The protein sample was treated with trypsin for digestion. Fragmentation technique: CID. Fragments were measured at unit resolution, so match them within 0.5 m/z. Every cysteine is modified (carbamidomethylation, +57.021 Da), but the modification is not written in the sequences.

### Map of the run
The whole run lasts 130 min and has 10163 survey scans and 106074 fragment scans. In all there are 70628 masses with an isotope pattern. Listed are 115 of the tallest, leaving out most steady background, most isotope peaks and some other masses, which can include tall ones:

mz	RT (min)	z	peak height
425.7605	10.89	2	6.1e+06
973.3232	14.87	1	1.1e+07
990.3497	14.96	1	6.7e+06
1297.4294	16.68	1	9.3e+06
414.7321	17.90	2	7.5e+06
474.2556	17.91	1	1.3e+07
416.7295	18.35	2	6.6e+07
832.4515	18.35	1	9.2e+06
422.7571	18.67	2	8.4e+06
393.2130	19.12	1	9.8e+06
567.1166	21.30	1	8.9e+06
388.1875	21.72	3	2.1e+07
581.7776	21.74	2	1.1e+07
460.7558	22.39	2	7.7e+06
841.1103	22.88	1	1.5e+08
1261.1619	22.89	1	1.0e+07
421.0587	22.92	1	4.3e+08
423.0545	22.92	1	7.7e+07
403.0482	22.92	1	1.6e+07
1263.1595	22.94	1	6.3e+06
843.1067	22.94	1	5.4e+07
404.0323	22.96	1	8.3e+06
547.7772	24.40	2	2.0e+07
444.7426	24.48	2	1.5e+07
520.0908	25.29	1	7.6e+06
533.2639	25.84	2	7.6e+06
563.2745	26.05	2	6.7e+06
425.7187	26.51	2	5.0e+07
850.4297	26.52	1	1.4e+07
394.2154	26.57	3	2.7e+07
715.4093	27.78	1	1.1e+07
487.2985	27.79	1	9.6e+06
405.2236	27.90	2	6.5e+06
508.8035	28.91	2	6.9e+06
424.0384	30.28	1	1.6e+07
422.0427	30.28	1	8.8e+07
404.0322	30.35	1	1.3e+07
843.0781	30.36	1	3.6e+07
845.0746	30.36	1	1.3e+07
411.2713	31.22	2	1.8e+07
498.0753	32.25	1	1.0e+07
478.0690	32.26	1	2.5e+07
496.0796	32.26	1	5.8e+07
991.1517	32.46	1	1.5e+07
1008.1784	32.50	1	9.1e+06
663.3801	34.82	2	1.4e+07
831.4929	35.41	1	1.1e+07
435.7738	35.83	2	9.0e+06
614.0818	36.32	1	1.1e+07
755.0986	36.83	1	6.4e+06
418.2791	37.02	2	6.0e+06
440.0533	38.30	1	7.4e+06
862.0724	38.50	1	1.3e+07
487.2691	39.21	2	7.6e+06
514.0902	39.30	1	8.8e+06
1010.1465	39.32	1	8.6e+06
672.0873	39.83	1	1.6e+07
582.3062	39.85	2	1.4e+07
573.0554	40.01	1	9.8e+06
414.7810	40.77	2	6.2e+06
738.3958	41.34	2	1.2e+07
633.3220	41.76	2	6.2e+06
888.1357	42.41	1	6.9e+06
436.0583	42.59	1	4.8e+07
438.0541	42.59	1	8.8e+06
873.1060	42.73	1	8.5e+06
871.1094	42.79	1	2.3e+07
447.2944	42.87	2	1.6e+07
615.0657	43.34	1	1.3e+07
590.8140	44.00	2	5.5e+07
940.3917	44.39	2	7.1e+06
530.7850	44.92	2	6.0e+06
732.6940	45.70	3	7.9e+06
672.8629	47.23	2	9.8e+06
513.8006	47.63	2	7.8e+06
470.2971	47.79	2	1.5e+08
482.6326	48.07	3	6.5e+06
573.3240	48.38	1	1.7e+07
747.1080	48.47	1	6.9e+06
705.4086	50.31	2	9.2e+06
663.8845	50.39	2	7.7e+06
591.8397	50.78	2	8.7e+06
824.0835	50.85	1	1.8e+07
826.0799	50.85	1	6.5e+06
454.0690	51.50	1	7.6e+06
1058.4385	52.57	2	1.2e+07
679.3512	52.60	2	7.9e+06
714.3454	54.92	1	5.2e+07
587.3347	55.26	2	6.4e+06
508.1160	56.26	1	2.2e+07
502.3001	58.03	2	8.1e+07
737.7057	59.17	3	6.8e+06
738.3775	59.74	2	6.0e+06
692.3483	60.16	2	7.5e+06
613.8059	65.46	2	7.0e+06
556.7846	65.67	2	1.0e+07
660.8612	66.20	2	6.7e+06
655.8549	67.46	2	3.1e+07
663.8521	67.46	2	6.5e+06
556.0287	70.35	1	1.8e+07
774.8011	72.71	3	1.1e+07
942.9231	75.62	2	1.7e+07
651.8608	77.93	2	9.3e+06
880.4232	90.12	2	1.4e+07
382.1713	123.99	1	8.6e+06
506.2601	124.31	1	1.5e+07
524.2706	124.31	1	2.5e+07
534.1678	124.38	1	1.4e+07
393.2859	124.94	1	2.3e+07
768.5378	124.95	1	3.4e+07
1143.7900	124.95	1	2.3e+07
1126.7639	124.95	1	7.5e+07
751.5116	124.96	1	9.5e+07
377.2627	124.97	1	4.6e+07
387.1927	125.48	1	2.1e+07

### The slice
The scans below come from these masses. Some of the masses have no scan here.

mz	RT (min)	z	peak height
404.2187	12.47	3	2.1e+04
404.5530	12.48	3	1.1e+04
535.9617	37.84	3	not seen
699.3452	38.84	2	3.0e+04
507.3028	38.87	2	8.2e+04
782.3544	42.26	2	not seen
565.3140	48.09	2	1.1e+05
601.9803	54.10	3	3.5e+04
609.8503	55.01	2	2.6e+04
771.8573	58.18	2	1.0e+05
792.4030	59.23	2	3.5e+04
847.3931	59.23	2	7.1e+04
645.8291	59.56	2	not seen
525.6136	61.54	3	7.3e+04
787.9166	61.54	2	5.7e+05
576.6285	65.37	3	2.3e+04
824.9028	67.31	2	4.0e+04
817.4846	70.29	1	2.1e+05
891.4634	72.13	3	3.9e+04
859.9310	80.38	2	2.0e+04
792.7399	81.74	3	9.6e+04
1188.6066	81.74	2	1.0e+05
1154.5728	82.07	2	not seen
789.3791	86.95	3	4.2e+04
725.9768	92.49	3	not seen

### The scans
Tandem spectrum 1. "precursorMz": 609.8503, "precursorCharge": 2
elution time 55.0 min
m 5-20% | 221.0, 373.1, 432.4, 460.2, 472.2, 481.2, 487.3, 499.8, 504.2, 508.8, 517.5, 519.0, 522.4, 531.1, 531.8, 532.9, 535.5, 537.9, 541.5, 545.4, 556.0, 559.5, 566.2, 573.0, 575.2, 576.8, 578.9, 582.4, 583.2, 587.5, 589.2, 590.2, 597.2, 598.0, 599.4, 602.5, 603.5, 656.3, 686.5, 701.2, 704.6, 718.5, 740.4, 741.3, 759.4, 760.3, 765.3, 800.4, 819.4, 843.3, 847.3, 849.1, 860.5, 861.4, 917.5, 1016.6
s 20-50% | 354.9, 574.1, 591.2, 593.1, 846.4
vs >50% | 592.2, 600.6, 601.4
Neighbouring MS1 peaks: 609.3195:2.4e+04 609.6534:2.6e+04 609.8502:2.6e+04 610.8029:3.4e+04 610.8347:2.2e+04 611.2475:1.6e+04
Labelled peaks: 432.4 y4 | 545.4 y5 +L | 759.4 y7 +TI | 860.5 y8 +T | 917.5 y9 +G | 1016.6 y10 +V | 508.8 y10(2+) | 559.5 y11(2+) +T | 460.2 b5 | 656.3 b7-18 | 600.6 parent-18(2+)
Sequences that fit:
1. TTVGTTILDAVK, 99%

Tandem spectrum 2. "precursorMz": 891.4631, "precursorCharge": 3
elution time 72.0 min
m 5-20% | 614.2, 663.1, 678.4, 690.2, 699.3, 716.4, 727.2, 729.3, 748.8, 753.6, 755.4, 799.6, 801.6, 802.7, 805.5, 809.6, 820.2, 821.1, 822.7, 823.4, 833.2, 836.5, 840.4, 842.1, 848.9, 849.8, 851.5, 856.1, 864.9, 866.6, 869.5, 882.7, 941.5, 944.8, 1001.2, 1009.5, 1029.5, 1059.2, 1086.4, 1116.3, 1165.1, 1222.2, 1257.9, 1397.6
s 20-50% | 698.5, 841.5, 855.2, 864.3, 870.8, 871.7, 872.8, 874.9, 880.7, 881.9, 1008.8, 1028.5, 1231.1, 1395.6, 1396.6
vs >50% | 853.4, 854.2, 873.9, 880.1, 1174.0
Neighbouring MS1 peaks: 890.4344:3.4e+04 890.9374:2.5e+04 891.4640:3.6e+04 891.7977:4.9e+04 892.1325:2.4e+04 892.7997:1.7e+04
Labelled peaks: 941.5 y8 | 1028.5 y9 +S | 851.5 y15(2+) | 944.8 y17(2+) +VS | 1008.8 y18(2+) +Q | 1059.2 y19(2+) +T | 1116.3 y20(2+) +N | 1174.0 y21(2+) +D | 1231.1 y22(2+) +D | 853.4 y23(3+) +P | 716.4 b13(2+) | 866.6 b16(2+) +NVS | 1086.4 b20(2+) | 1029.5 y9 iso1
Sequences that fit:
1. NPDDNTQVSLIYANVSPDDILLKK, 90%

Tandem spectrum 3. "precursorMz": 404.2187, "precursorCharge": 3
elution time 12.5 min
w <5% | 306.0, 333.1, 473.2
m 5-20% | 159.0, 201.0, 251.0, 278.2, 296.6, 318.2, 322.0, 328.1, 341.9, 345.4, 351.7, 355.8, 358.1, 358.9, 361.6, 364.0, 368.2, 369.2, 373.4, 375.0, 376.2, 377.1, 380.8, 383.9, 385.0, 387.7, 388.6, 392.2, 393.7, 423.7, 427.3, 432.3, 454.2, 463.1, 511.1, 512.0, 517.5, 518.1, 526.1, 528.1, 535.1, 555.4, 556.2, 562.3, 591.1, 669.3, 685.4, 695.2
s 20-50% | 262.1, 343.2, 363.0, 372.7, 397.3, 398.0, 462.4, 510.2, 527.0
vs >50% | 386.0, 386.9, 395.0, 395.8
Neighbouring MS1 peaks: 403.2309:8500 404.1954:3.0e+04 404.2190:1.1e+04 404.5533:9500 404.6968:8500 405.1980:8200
Labelled peaks: 473.2 y4 | 685.4 y6 +PD | 343.2 y6(2+) | 463.1 y9(2+) +APA | 527.0 y10(2+) +Q | 351.7 y10(3+) | 555.4 y11(2+) +G | 159.0 b2 +TG | 358.1 b4 +QA | 427.3 y8(2+) or a5
Sequences that fit:
1. TGQAPAPDTKPK, 98%

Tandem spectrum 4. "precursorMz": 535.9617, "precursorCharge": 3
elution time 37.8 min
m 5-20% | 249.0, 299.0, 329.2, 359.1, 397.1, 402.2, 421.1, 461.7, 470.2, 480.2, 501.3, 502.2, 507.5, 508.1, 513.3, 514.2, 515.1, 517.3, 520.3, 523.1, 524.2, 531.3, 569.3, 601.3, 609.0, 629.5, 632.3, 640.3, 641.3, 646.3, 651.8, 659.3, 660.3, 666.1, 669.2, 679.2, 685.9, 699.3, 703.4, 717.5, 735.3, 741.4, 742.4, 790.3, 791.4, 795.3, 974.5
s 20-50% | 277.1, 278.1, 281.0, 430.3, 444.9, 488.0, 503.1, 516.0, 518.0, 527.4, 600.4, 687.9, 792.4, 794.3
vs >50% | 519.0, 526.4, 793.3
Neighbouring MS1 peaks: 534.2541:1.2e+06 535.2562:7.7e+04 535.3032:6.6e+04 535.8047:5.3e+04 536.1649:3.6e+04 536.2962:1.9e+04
Labelled peaks: 519.0 y5 | 632.3 y6 +I | 703.4 y7 +A | 717.5 b7 | 359.1 b7(2+) | 974.5 b10 +SVA | 488.0 b10(2+) | 609.0 b12(2+) +IE | 687.9 b14(2+) +AS
Sequences that fit:
1. ALAHQPVSVAIEASGR, 90%

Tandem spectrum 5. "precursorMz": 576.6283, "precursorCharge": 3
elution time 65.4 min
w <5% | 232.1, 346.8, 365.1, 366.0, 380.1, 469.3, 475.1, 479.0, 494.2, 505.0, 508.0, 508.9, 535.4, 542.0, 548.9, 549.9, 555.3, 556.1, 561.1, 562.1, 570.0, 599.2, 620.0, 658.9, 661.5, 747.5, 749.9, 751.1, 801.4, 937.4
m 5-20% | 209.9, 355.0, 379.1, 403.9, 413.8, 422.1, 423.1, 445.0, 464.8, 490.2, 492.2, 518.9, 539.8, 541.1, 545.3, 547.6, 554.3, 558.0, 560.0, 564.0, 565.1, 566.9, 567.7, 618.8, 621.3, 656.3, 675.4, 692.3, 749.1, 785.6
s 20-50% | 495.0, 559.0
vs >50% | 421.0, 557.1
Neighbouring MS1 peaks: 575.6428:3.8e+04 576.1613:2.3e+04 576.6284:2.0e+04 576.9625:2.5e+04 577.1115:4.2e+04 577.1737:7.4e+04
Labelled peaks: 232.1 y2 +GR | 379.1 y3 +F | 492.2 y4 +L | 621.3 y5 +E | 692.3 y6 +A | 785.6 y14(2+) | 937.4 b9 | 469.3 b9(2+) | 554.3 b11(2+) +VA | 618.8 b12(2+) +E | 675.4 b13(2+) +L | 749.1 b14(2+) +F | 380.1 y3 iso1
Sequences that fit:
1. SALNEHADVVAELFGR, 90%

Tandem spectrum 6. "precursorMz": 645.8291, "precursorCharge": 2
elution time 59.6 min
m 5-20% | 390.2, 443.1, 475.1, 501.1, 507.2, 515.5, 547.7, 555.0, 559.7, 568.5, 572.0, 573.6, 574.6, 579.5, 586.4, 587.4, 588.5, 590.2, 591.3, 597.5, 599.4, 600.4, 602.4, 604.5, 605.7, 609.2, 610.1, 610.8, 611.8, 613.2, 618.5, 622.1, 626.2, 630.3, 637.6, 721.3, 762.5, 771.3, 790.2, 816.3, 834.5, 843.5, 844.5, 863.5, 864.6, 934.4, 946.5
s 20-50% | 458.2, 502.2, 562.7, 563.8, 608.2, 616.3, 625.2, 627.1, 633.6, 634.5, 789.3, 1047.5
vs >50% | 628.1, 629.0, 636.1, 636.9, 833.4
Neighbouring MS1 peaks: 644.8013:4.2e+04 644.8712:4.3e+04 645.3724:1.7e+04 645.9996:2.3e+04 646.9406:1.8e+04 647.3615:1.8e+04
Labelled peaks: 475.1 y5 | 590.2 y6 +D | 833.4 y8 +WG | 946.5 y9 +L | 458.2 b5 | 816.3 b8 +WGD | 834.5 y8 iso1
Sequences that fit:
1. GGVMLWGDSIGAK, 90%

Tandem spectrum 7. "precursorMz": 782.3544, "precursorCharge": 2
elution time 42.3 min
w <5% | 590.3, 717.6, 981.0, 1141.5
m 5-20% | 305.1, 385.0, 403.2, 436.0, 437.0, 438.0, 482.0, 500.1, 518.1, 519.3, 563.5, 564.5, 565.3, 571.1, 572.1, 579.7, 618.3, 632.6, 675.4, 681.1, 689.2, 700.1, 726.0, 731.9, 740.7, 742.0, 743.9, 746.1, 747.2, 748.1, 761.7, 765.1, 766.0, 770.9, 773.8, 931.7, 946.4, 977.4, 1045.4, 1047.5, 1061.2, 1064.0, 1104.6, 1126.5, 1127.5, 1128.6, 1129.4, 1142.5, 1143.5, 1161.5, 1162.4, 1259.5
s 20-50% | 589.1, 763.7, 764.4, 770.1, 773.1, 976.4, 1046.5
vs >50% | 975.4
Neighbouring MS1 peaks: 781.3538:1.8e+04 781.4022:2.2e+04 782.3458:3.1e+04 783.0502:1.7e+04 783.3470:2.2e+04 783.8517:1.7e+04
Labelled peaks: 305.1 y3 +SAK | 519.3 y5 +DV | 618.3 y6 +V | 747.2 y7 +E | 975.4 y9 +PM | 1046.5 y10 +A | 1161.5 y11 +D | 403.2 b4 | 518.1 b5 +D | 589.1 b6 +A | 946.4 b9 +PME | 1045.4 b10 +V | 1259.5 b12 +DV | 1143.5 y11-18 | 385.0 b4-18 | 500.1 b5-18 | 571.1 b6-18 | 1142.5 b11-18 | 773.1 parent-18(2+) | 572.1 b6-18 iso1 | 590.3 b6 iso1 | 976.4 y9 iso1 | 1047.5 y10 iso1 | 1162.4 y11 iso1
Sequences that fit:
1. SDAEDAPMEVDVSAK, 90%

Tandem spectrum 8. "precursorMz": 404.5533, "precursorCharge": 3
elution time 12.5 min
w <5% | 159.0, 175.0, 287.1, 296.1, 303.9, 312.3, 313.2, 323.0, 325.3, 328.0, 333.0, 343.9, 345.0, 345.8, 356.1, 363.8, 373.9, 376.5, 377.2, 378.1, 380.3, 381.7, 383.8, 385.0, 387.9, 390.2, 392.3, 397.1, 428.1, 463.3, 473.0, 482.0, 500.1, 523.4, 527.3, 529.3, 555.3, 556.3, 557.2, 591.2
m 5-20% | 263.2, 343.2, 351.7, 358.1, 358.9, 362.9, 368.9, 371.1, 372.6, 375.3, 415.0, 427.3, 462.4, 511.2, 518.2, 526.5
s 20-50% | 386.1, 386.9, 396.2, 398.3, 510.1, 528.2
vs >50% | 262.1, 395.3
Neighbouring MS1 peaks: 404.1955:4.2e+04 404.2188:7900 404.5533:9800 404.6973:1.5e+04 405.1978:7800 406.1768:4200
Labelled peaks: 372.6 y3 +KPK | 343.2 y6(2+) +PDT | 526.5 b6 | 398.3 parent-18(3+)
Sequences that fit:
1. TGQAPAPDTKPK picked at isotope +1, 35%
2. anything else, 65%

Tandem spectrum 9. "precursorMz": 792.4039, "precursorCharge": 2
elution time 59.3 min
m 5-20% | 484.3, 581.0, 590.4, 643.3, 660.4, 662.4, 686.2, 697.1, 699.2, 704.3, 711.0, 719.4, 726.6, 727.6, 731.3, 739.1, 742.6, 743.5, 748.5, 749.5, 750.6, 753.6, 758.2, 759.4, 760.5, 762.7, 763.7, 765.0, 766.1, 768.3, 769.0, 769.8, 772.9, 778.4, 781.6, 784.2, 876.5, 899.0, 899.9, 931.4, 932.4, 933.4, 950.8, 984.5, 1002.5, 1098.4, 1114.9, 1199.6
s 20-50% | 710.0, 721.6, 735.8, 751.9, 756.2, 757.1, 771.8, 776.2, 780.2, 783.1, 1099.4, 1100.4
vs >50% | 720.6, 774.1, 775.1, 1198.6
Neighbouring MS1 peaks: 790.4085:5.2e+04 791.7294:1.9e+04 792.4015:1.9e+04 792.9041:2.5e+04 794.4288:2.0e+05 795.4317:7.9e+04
Labelled peaks: 660.4 y5 | 731.3 y6 +A | 931.4 y8 +SL | 1002.5 y9 +A | 1198.6 y11 +PV | 720.6 y14(2+) +PGS | 643.3 y5-17 or y12(2+) | 783.1 parent-18(2+) | 932.4 y8 iso1 | 1199.6 y11 iso1
Sequences that fit:
1. SGPGSPVASLADQLER, 85%
2. anything else, 15%

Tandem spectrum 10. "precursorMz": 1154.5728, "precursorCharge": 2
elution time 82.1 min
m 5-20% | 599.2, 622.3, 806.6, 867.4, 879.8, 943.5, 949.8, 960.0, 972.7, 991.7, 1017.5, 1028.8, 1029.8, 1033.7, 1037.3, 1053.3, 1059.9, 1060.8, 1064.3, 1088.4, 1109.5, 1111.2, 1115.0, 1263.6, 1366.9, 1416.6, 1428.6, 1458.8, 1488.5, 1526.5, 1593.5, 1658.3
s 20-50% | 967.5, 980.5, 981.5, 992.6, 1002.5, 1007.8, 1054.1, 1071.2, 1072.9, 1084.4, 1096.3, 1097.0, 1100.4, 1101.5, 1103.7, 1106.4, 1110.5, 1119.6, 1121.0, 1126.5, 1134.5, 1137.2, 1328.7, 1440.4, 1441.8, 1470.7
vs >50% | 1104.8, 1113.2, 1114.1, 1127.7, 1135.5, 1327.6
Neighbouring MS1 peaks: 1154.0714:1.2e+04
Labelled peaks: 1002.5 y9 | 1101.5 y10 +V | 1327.6 y12 +PE | 867.4 b8 | 980.5 b9 +I | 981.5 b9 iso1 | 1328.7 y12 iso1
Sequences that fit:
1. MDPDVPLVIPEVNPEAMADVR picked at isotope +1, 45%
2. anything else, 55%

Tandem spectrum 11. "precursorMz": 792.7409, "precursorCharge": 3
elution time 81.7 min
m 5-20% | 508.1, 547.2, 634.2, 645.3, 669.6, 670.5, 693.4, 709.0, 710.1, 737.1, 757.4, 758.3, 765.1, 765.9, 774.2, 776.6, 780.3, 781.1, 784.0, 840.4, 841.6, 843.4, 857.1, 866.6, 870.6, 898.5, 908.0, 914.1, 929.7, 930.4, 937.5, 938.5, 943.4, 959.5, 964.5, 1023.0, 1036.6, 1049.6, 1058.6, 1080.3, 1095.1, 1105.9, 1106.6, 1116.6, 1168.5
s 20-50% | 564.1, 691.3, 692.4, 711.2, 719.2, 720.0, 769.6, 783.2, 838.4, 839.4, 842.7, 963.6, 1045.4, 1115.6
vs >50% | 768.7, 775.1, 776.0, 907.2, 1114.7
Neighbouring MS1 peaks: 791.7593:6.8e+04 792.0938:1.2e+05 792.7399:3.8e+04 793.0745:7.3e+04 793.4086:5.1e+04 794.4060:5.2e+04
Labelled peaks: 645.3 y5 | 943.4 y8 +GQI | 1058.6 y9 +D | 709.0 y13(2+) | 907.2 y17(2+) | 963.6 y18(2+) +L | 1045.4 y19(2+) +Y | 866.6 b17(2+) | 959.5 b18(2+) +W | 1080.3 b20(2+) +QL
Sequences that fit:
1. STVYLPADIDSGVDGQIWQLAK, 90%

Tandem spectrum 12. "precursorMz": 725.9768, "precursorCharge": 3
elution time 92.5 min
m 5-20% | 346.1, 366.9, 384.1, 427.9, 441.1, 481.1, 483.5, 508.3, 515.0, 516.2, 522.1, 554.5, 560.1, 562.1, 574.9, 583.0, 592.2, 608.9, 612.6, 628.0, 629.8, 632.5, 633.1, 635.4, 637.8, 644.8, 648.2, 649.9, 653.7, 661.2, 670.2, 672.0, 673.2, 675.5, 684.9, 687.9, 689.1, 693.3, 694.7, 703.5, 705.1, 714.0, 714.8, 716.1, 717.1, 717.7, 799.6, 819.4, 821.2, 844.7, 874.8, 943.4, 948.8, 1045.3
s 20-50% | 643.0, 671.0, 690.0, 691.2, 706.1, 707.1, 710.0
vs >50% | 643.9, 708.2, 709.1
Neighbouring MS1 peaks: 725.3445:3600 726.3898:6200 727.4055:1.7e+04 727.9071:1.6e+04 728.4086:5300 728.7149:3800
Labelled peaks: none
Sequences that fit: no peptide assigned

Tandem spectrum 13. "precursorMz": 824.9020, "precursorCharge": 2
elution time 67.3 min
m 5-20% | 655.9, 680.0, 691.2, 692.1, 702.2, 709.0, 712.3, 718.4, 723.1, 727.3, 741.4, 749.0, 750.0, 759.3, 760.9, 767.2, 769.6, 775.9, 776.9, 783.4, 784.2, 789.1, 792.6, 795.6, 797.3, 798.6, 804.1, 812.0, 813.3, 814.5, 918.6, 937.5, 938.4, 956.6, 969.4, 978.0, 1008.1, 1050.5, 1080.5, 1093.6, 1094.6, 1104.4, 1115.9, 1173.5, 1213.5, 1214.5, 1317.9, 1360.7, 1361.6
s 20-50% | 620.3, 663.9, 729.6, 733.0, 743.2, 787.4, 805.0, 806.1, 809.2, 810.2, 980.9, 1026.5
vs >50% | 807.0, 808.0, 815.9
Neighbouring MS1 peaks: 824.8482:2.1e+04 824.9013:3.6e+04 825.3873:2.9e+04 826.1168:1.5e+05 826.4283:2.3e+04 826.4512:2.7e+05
Labelled peaks: 620.3 y6 | 969.4 y9 +DSF | 1026.5 y10 +G | 1173.5 y11 +F | 733.0 y14(2+) +FGS | 815.9 parent-18(2+)
Sequences that fit:
1. LAFGSFGDSFSATSVR, 99%

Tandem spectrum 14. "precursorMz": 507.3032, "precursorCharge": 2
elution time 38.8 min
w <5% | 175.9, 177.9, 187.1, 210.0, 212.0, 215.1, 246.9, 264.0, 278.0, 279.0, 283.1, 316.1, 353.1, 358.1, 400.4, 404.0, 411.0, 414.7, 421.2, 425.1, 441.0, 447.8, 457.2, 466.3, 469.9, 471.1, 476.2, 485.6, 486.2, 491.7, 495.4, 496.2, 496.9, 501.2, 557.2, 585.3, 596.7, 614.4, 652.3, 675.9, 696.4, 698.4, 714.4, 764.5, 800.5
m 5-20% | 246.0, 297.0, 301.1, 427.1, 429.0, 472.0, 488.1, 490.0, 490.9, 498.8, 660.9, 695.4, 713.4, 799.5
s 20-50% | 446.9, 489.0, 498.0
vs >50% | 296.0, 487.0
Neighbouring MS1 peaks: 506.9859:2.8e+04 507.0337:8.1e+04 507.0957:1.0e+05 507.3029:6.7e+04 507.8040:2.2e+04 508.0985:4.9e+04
Labelled peaks: 301.1 y3 +PGK | 457.2 y5 +GV | 585.3 y6 +Q | 799.5 y8 +TL | 713.4 b7 | 695.4 b7-18 | 498.0 parent-18(2+) | 714.4 b7 iso1 | 800.5 y8 iso1
Sequences that fit:
1. TLTLQGVPGK, 90%

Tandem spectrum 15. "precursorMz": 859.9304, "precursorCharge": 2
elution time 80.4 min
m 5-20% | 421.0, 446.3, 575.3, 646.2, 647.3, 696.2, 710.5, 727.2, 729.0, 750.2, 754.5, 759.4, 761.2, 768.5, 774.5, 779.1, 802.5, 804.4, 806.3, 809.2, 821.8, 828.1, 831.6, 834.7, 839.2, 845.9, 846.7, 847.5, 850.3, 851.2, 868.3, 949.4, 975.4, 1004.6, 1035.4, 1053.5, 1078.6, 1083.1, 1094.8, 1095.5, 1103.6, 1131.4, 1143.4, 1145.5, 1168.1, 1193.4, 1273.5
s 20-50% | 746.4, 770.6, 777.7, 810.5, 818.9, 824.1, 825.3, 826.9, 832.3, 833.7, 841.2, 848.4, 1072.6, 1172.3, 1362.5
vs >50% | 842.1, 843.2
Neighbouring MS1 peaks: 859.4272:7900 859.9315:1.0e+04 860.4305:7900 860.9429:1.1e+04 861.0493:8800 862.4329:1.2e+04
Labelled peaks: 446.3 y3 +WIK | 575.3 y4 +E | 646.2 y5 +A | 759.4 y6 +L | 1362.5 y11 | 746.4 y12(2+) +E | 1072.6 b9 | 1143.4 b10 +A | 850.3 parent-18(2+) | 647.3 y5 iso1
Sequences that fit:
1. LLEETEDELAEWIK picked at isotope +1, 70%
2. anything else, 30%

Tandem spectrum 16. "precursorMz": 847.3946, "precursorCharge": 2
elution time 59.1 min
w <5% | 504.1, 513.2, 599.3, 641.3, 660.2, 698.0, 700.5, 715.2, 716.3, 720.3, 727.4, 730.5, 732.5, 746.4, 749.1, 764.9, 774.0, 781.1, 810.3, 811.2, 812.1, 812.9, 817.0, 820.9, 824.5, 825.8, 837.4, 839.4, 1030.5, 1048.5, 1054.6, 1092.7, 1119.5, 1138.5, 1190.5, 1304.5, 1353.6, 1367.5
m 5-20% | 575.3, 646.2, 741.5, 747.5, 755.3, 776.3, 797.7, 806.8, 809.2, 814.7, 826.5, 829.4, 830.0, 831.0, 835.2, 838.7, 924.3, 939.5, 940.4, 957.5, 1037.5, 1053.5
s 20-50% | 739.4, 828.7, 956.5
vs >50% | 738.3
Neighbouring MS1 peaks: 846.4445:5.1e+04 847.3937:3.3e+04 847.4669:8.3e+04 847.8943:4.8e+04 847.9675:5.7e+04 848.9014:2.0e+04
Labelled peaks: 504.1 y4 | 575.3 y5 +A | 646.2 y6 +A | 809.2 y7 +Y | 924.3 y8 +D | 1037.5 y9 +L | 1138.5 y10 +T | 1367.5 y12 +DN | 1048.5 b10 | 1119.5 b11 +A | 1190.5 b12 +A | 1304.5 b13 +N | 1030.5 b10-18 | 838.7 parent-18(2+) | 810.3 y7 iso1
Sequences that fit:
1. AIAADNTLDYAANFSH, 99%

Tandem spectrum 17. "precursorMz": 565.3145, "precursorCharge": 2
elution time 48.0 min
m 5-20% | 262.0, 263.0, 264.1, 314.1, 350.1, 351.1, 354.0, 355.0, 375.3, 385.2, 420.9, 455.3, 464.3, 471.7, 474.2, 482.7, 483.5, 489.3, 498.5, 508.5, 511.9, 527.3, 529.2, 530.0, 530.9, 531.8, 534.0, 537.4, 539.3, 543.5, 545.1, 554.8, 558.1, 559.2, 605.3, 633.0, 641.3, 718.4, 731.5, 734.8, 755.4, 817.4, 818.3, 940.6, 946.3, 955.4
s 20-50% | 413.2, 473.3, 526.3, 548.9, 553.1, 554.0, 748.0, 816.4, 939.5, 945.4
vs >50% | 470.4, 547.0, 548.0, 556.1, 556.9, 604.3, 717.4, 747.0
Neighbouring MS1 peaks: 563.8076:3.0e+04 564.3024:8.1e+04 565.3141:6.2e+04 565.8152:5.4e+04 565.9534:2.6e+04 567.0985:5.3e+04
Labelled peaks: 375.3 y3 +SIR | 489.3 y4 +N | 604.3 y5 +D | 717.4 y6 +L | 816.4 y7 +V | 945.4 y8 +E | 473.3 y8(2+) | 314.1 b3 +ALE | 413.2 b4 +V | 526.3 b5 +L | 641.3 b6 +D | 755.4 b7 +N | 955.4 b9 +SI | 385.2 a4 | 556.1 parent-18(2+) | 527.3 b5 iso1 | 605.3 y5 iso1 | 718.4 y6 iso1 | 817.4 y7 iso1 | 946.3 y8 iso1
Sequences that fit:
1. ALEVLDNSIR, 99%

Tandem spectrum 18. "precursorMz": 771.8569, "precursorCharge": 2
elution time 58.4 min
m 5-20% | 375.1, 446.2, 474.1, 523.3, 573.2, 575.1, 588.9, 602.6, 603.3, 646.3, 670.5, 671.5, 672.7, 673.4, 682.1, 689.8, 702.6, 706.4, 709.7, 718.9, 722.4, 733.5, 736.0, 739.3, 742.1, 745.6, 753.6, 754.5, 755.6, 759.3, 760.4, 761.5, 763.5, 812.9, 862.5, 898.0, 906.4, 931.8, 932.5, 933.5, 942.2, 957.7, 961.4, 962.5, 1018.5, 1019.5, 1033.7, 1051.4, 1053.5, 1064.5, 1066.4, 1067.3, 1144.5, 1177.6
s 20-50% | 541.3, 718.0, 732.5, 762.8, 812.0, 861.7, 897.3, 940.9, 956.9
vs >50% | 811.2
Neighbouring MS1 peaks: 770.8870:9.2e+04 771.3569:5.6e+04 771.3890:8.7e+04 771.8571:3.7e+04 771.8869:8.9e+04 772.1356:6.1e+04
Labelled peaks: 375.1 y3 +EAR | 474.1 y4 +V | 573.2 y5 +V | 702.6 y6 +E | 759.3 y7 +G | 906.4 y8 +F | 1066.4 y9 +C | 671.5 y11(2+) +FQ | 1177.6 y10-17 | 1051.4 b9-17 | 762.8 parent-18(2+) | 1067.3 y9 iso1
Sequences that fit:
1. EAFQCFGEVVEAR picked at isotope +1, 90%

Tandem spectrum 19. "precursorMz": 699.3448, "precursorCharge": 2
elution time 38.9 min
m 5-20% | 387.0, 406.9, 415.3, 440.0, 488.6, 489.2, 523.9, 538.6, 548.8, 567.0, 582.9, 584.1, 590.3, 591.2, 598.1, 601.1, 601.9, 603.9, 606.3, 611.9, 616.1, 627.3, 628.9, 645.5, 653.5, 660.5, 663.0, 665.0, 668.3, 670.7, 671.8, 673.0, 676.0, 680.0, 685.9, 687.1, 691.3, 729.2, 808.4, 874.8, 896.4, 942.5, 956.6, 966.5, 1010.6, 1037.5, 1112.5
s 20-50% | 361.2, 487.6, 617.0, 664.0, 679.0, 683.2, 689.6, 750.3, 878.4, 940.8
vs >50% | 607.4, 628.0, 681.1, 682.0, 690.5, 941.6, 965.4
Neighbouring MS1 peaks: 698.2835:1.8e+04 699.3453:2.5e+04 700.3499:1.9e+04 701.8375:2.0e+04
Labelled peaks: 361.2 y3 +SVR | 489.2 y4 +Q | 590.3 y5 +T | 750.3 y6 +C | 878.4 y7 +Q | 965.4 y8 +S | 1112.5 y9 +F | 607.4 y10(2+) +T | 664.0 y11(2+) +L | 808.4 b7 | 1037.5 b9 +TQ | 690.5 parent-18(2+) | 966.5 y8 iso1
Sequences that fit:
1. ALTFSQCTQSVR, 99%

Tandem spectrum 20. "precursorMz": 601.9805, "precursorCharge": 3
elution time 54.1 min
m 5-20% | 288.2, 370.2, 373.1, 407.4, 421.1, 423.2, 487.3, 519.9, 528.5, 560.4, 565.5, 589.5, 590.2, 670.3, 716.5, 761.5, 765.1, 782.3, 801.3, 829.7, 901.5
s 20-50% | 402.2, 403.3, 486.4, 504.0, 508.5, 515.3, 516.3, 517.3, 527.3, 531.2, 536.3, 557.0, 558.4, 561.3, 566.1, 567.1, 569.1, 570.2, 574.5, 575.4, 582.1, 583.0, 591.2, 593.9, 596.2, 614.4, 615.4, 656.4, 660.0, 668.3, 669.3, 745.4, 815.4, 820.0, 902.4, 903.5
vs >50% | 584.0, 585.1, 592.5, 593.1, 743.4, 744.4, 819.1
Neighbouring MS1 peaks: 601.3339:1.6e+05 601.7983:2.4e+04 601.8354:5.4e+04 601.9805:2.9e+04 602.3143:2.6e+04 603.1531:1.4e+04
Labelled peaks: 373.1 y3 +PEK | 486.4 y4 +L | 656.4 y6 +AV | 743.4 y7 +S | 531.2 b10(2+) | 660.0 b13(2+) +SAV | 716.5 b14(2+) +L | 421.1 b4 or b8(2+) | 765.1 b15(2+) or y14-18(2+) | 596.2 parent-18(3+)
Sequences that fit:
1. AGEYAHVLGYSAVLPEK, 98%

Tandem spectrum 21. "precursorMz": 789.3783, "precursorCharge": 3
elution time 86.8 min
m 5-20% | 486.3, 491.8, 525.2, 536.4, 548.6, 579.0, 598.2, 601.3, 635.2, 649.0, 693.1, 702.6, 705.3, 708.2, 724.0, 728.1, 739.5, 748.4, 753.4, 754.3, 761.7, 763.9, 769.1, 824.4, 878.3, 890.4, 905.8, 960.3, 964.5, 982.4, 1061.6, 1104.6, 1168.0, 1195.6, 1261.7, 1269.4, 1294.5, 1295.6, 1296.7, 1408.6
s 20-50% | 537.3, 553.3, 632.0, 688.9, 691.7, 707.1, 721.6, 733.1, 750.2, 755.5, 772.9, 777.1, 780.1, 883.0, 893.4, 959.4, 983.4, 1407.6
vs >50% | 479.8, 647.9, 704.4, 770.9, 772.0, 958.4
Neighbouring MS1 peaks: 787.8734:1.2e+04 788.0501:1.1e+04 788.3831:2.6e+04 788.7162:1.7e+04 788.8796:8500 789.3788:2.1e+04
Labelled peaks: 486.3 y4 | 601.3 y5 +D | 958.4 y8 +PEM | 479.8 y8(2+) | 536.4 y9(2+) +I | 1195.6 b10 | 598.2 b10(2+) | 1294.5 b11 +V | 647.9 b11(2+) | 1407.6 b12 +I | 704.4 b12(2+) | 883.0 b15(2+) +PEM | 959.4 y8 iso1 | 1408.6 b12 iso1
Sequences that fit:
1. FLQMSDDNPFVIPEMDPTLR picked at isotope +1, 90%

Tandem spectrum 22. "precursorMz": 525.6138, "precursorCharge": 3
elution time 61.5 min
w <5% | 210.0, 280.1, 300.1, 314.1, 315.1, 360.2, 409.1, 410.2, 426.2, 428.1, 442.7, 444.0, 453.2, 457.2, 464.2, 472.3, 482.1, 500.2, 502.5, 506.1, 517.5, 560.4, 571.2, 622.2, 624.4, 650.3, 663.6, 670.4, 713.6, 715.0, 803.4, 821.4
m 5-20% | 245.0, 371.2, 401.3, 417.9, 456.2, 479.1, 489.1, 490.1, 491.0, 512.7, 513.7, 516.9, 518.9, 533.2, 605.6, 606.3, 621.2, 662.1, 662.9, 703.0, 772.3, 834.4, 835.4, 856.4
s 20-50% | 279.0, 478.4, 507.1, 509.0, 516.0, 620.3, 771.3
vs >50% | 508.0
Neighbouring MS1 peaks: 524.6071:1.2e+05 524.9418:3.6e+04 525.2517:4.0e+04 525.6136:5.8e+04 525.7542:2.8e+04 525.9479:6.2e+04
Labelled peaks: 533.2 y5 | 620.3 y6 +S | 834.4 y8 +DV | 453.2 y9(2+) +A | 560.4 y11(2+) +TL | 703.0 y14(2+) +DGI | 456.2 b5 | 670.4 b7 +TL | 371.2 b8(2+) +A | 856.4 b9 +D | 478.4 b10(2+) +V | 650.3 b14(2+) | 457.2 b5 iso1 | 621.2 y6 iso1
Sequences that fit:
1. AVDGITLADVSSVAEK, 90%

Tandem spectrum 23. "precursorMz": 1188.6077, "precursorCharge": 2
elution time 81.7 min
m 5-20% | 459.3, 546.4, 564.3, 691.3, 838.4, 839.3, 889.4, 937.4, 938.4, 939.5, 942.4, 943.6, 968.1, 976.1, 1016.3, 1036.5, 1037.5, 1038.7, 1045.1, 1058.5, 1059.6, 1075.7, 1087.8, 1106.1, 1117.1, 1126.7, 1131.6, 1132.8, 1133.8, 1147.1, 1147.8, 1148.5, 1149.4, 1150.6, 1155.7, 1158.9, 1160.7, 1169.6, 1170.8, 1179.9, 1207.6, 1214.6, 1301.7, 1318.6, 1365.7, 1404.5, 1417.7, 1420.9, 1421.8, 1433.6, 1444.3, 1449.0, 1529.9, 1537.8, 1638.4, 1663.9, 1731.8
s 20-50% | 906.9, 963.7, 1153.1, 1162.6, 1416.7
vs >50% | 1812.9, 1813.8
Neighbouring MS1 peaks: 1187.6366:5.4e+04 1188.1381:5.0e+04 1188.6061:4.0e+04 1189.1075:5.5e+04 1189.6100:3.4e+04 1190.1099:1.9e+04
The same neutral mass as scan 11, at another charge and at about the same time. Recurring here: scan 11's y8, y9, y18(2+) and y19(2+).
Labelled peaks: 459.3 y4 | 943.6 y8 | 1058.5 y9 +D | 1214.6 y11 +GV | 1301.7 y12 +S | 1416.7 y13 +D | 1529.9 y14 +I | 1812.9 y17 +PAD | 963.7 y18(2+) +L | 1045.1 y19(2+) +Y | 564.3 b5 | 1075.7 b10 | 1162.6 b11 +S | 1318.6 b13 +GV | 1433.6 b14 +D | 1731.8 b17 +GQI | 546.4 b5-18 | 942.4 b9-18 | 1417.7 y13 iso1 | 1813.8 y17 iso1
Sequences that fit:
1. STVYLPADIDSGVDGQIWQLAK, 99%

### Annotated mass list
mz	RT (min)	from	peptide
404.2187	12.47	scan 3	TGQAPAPDTKPK
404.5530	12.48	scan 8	TGQAPAPDTKPK picked at isotope +1 (only a guess)
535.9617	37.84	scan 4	ALAHQPVSVAIEASGR
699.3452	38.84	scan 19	ALTFSQCTQSVR
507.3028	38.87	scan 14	TLTLQGVPGK
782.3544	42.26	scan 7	SDAEDAPMEVDVSAK
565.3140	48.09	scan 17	ALEVLDNSIR
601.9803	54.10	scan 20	AGEYAHVLGYSAVLPEK
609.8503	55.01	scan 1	TTVGTTILDAVK
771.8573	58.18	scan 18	EAFQCFGEVVEAR picked at isotope +1
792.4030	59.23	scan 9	SGPGSPVASLADQLER
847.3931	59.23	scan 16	AIAADNTLDYAANFSH
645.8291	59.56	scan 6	GGVMLWGDSIGAK
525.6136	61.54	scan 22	AVDGITLADVSSVAEK
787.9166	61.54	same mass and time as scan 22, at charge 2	AVDGITLADVSSVAEK
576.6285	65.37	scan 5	SALNEHADVVAELFGR
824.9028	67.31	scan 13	LAFGSFGDSFSATSVR
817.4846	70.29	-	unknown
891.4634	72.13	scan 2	NPDDNTQVSLIYANVSPDDILLKK
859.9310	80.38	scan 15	LLEETEDELAEWIK picked at isotope +1 (uncertain)
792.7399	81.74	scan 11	STVYLPADIDSGVDGQIWQLAK
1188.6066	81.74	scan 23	STVYLPADIDSGVDGQIWQLAK
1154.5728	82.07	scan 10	MDPDVPLVIPEVNPEAMADVR picked at isotope +1 (only a guess)
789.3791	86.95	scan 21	FLQMSDDNPFVIPEMDPTLR picked at isotope +1
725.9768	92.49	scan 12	unknown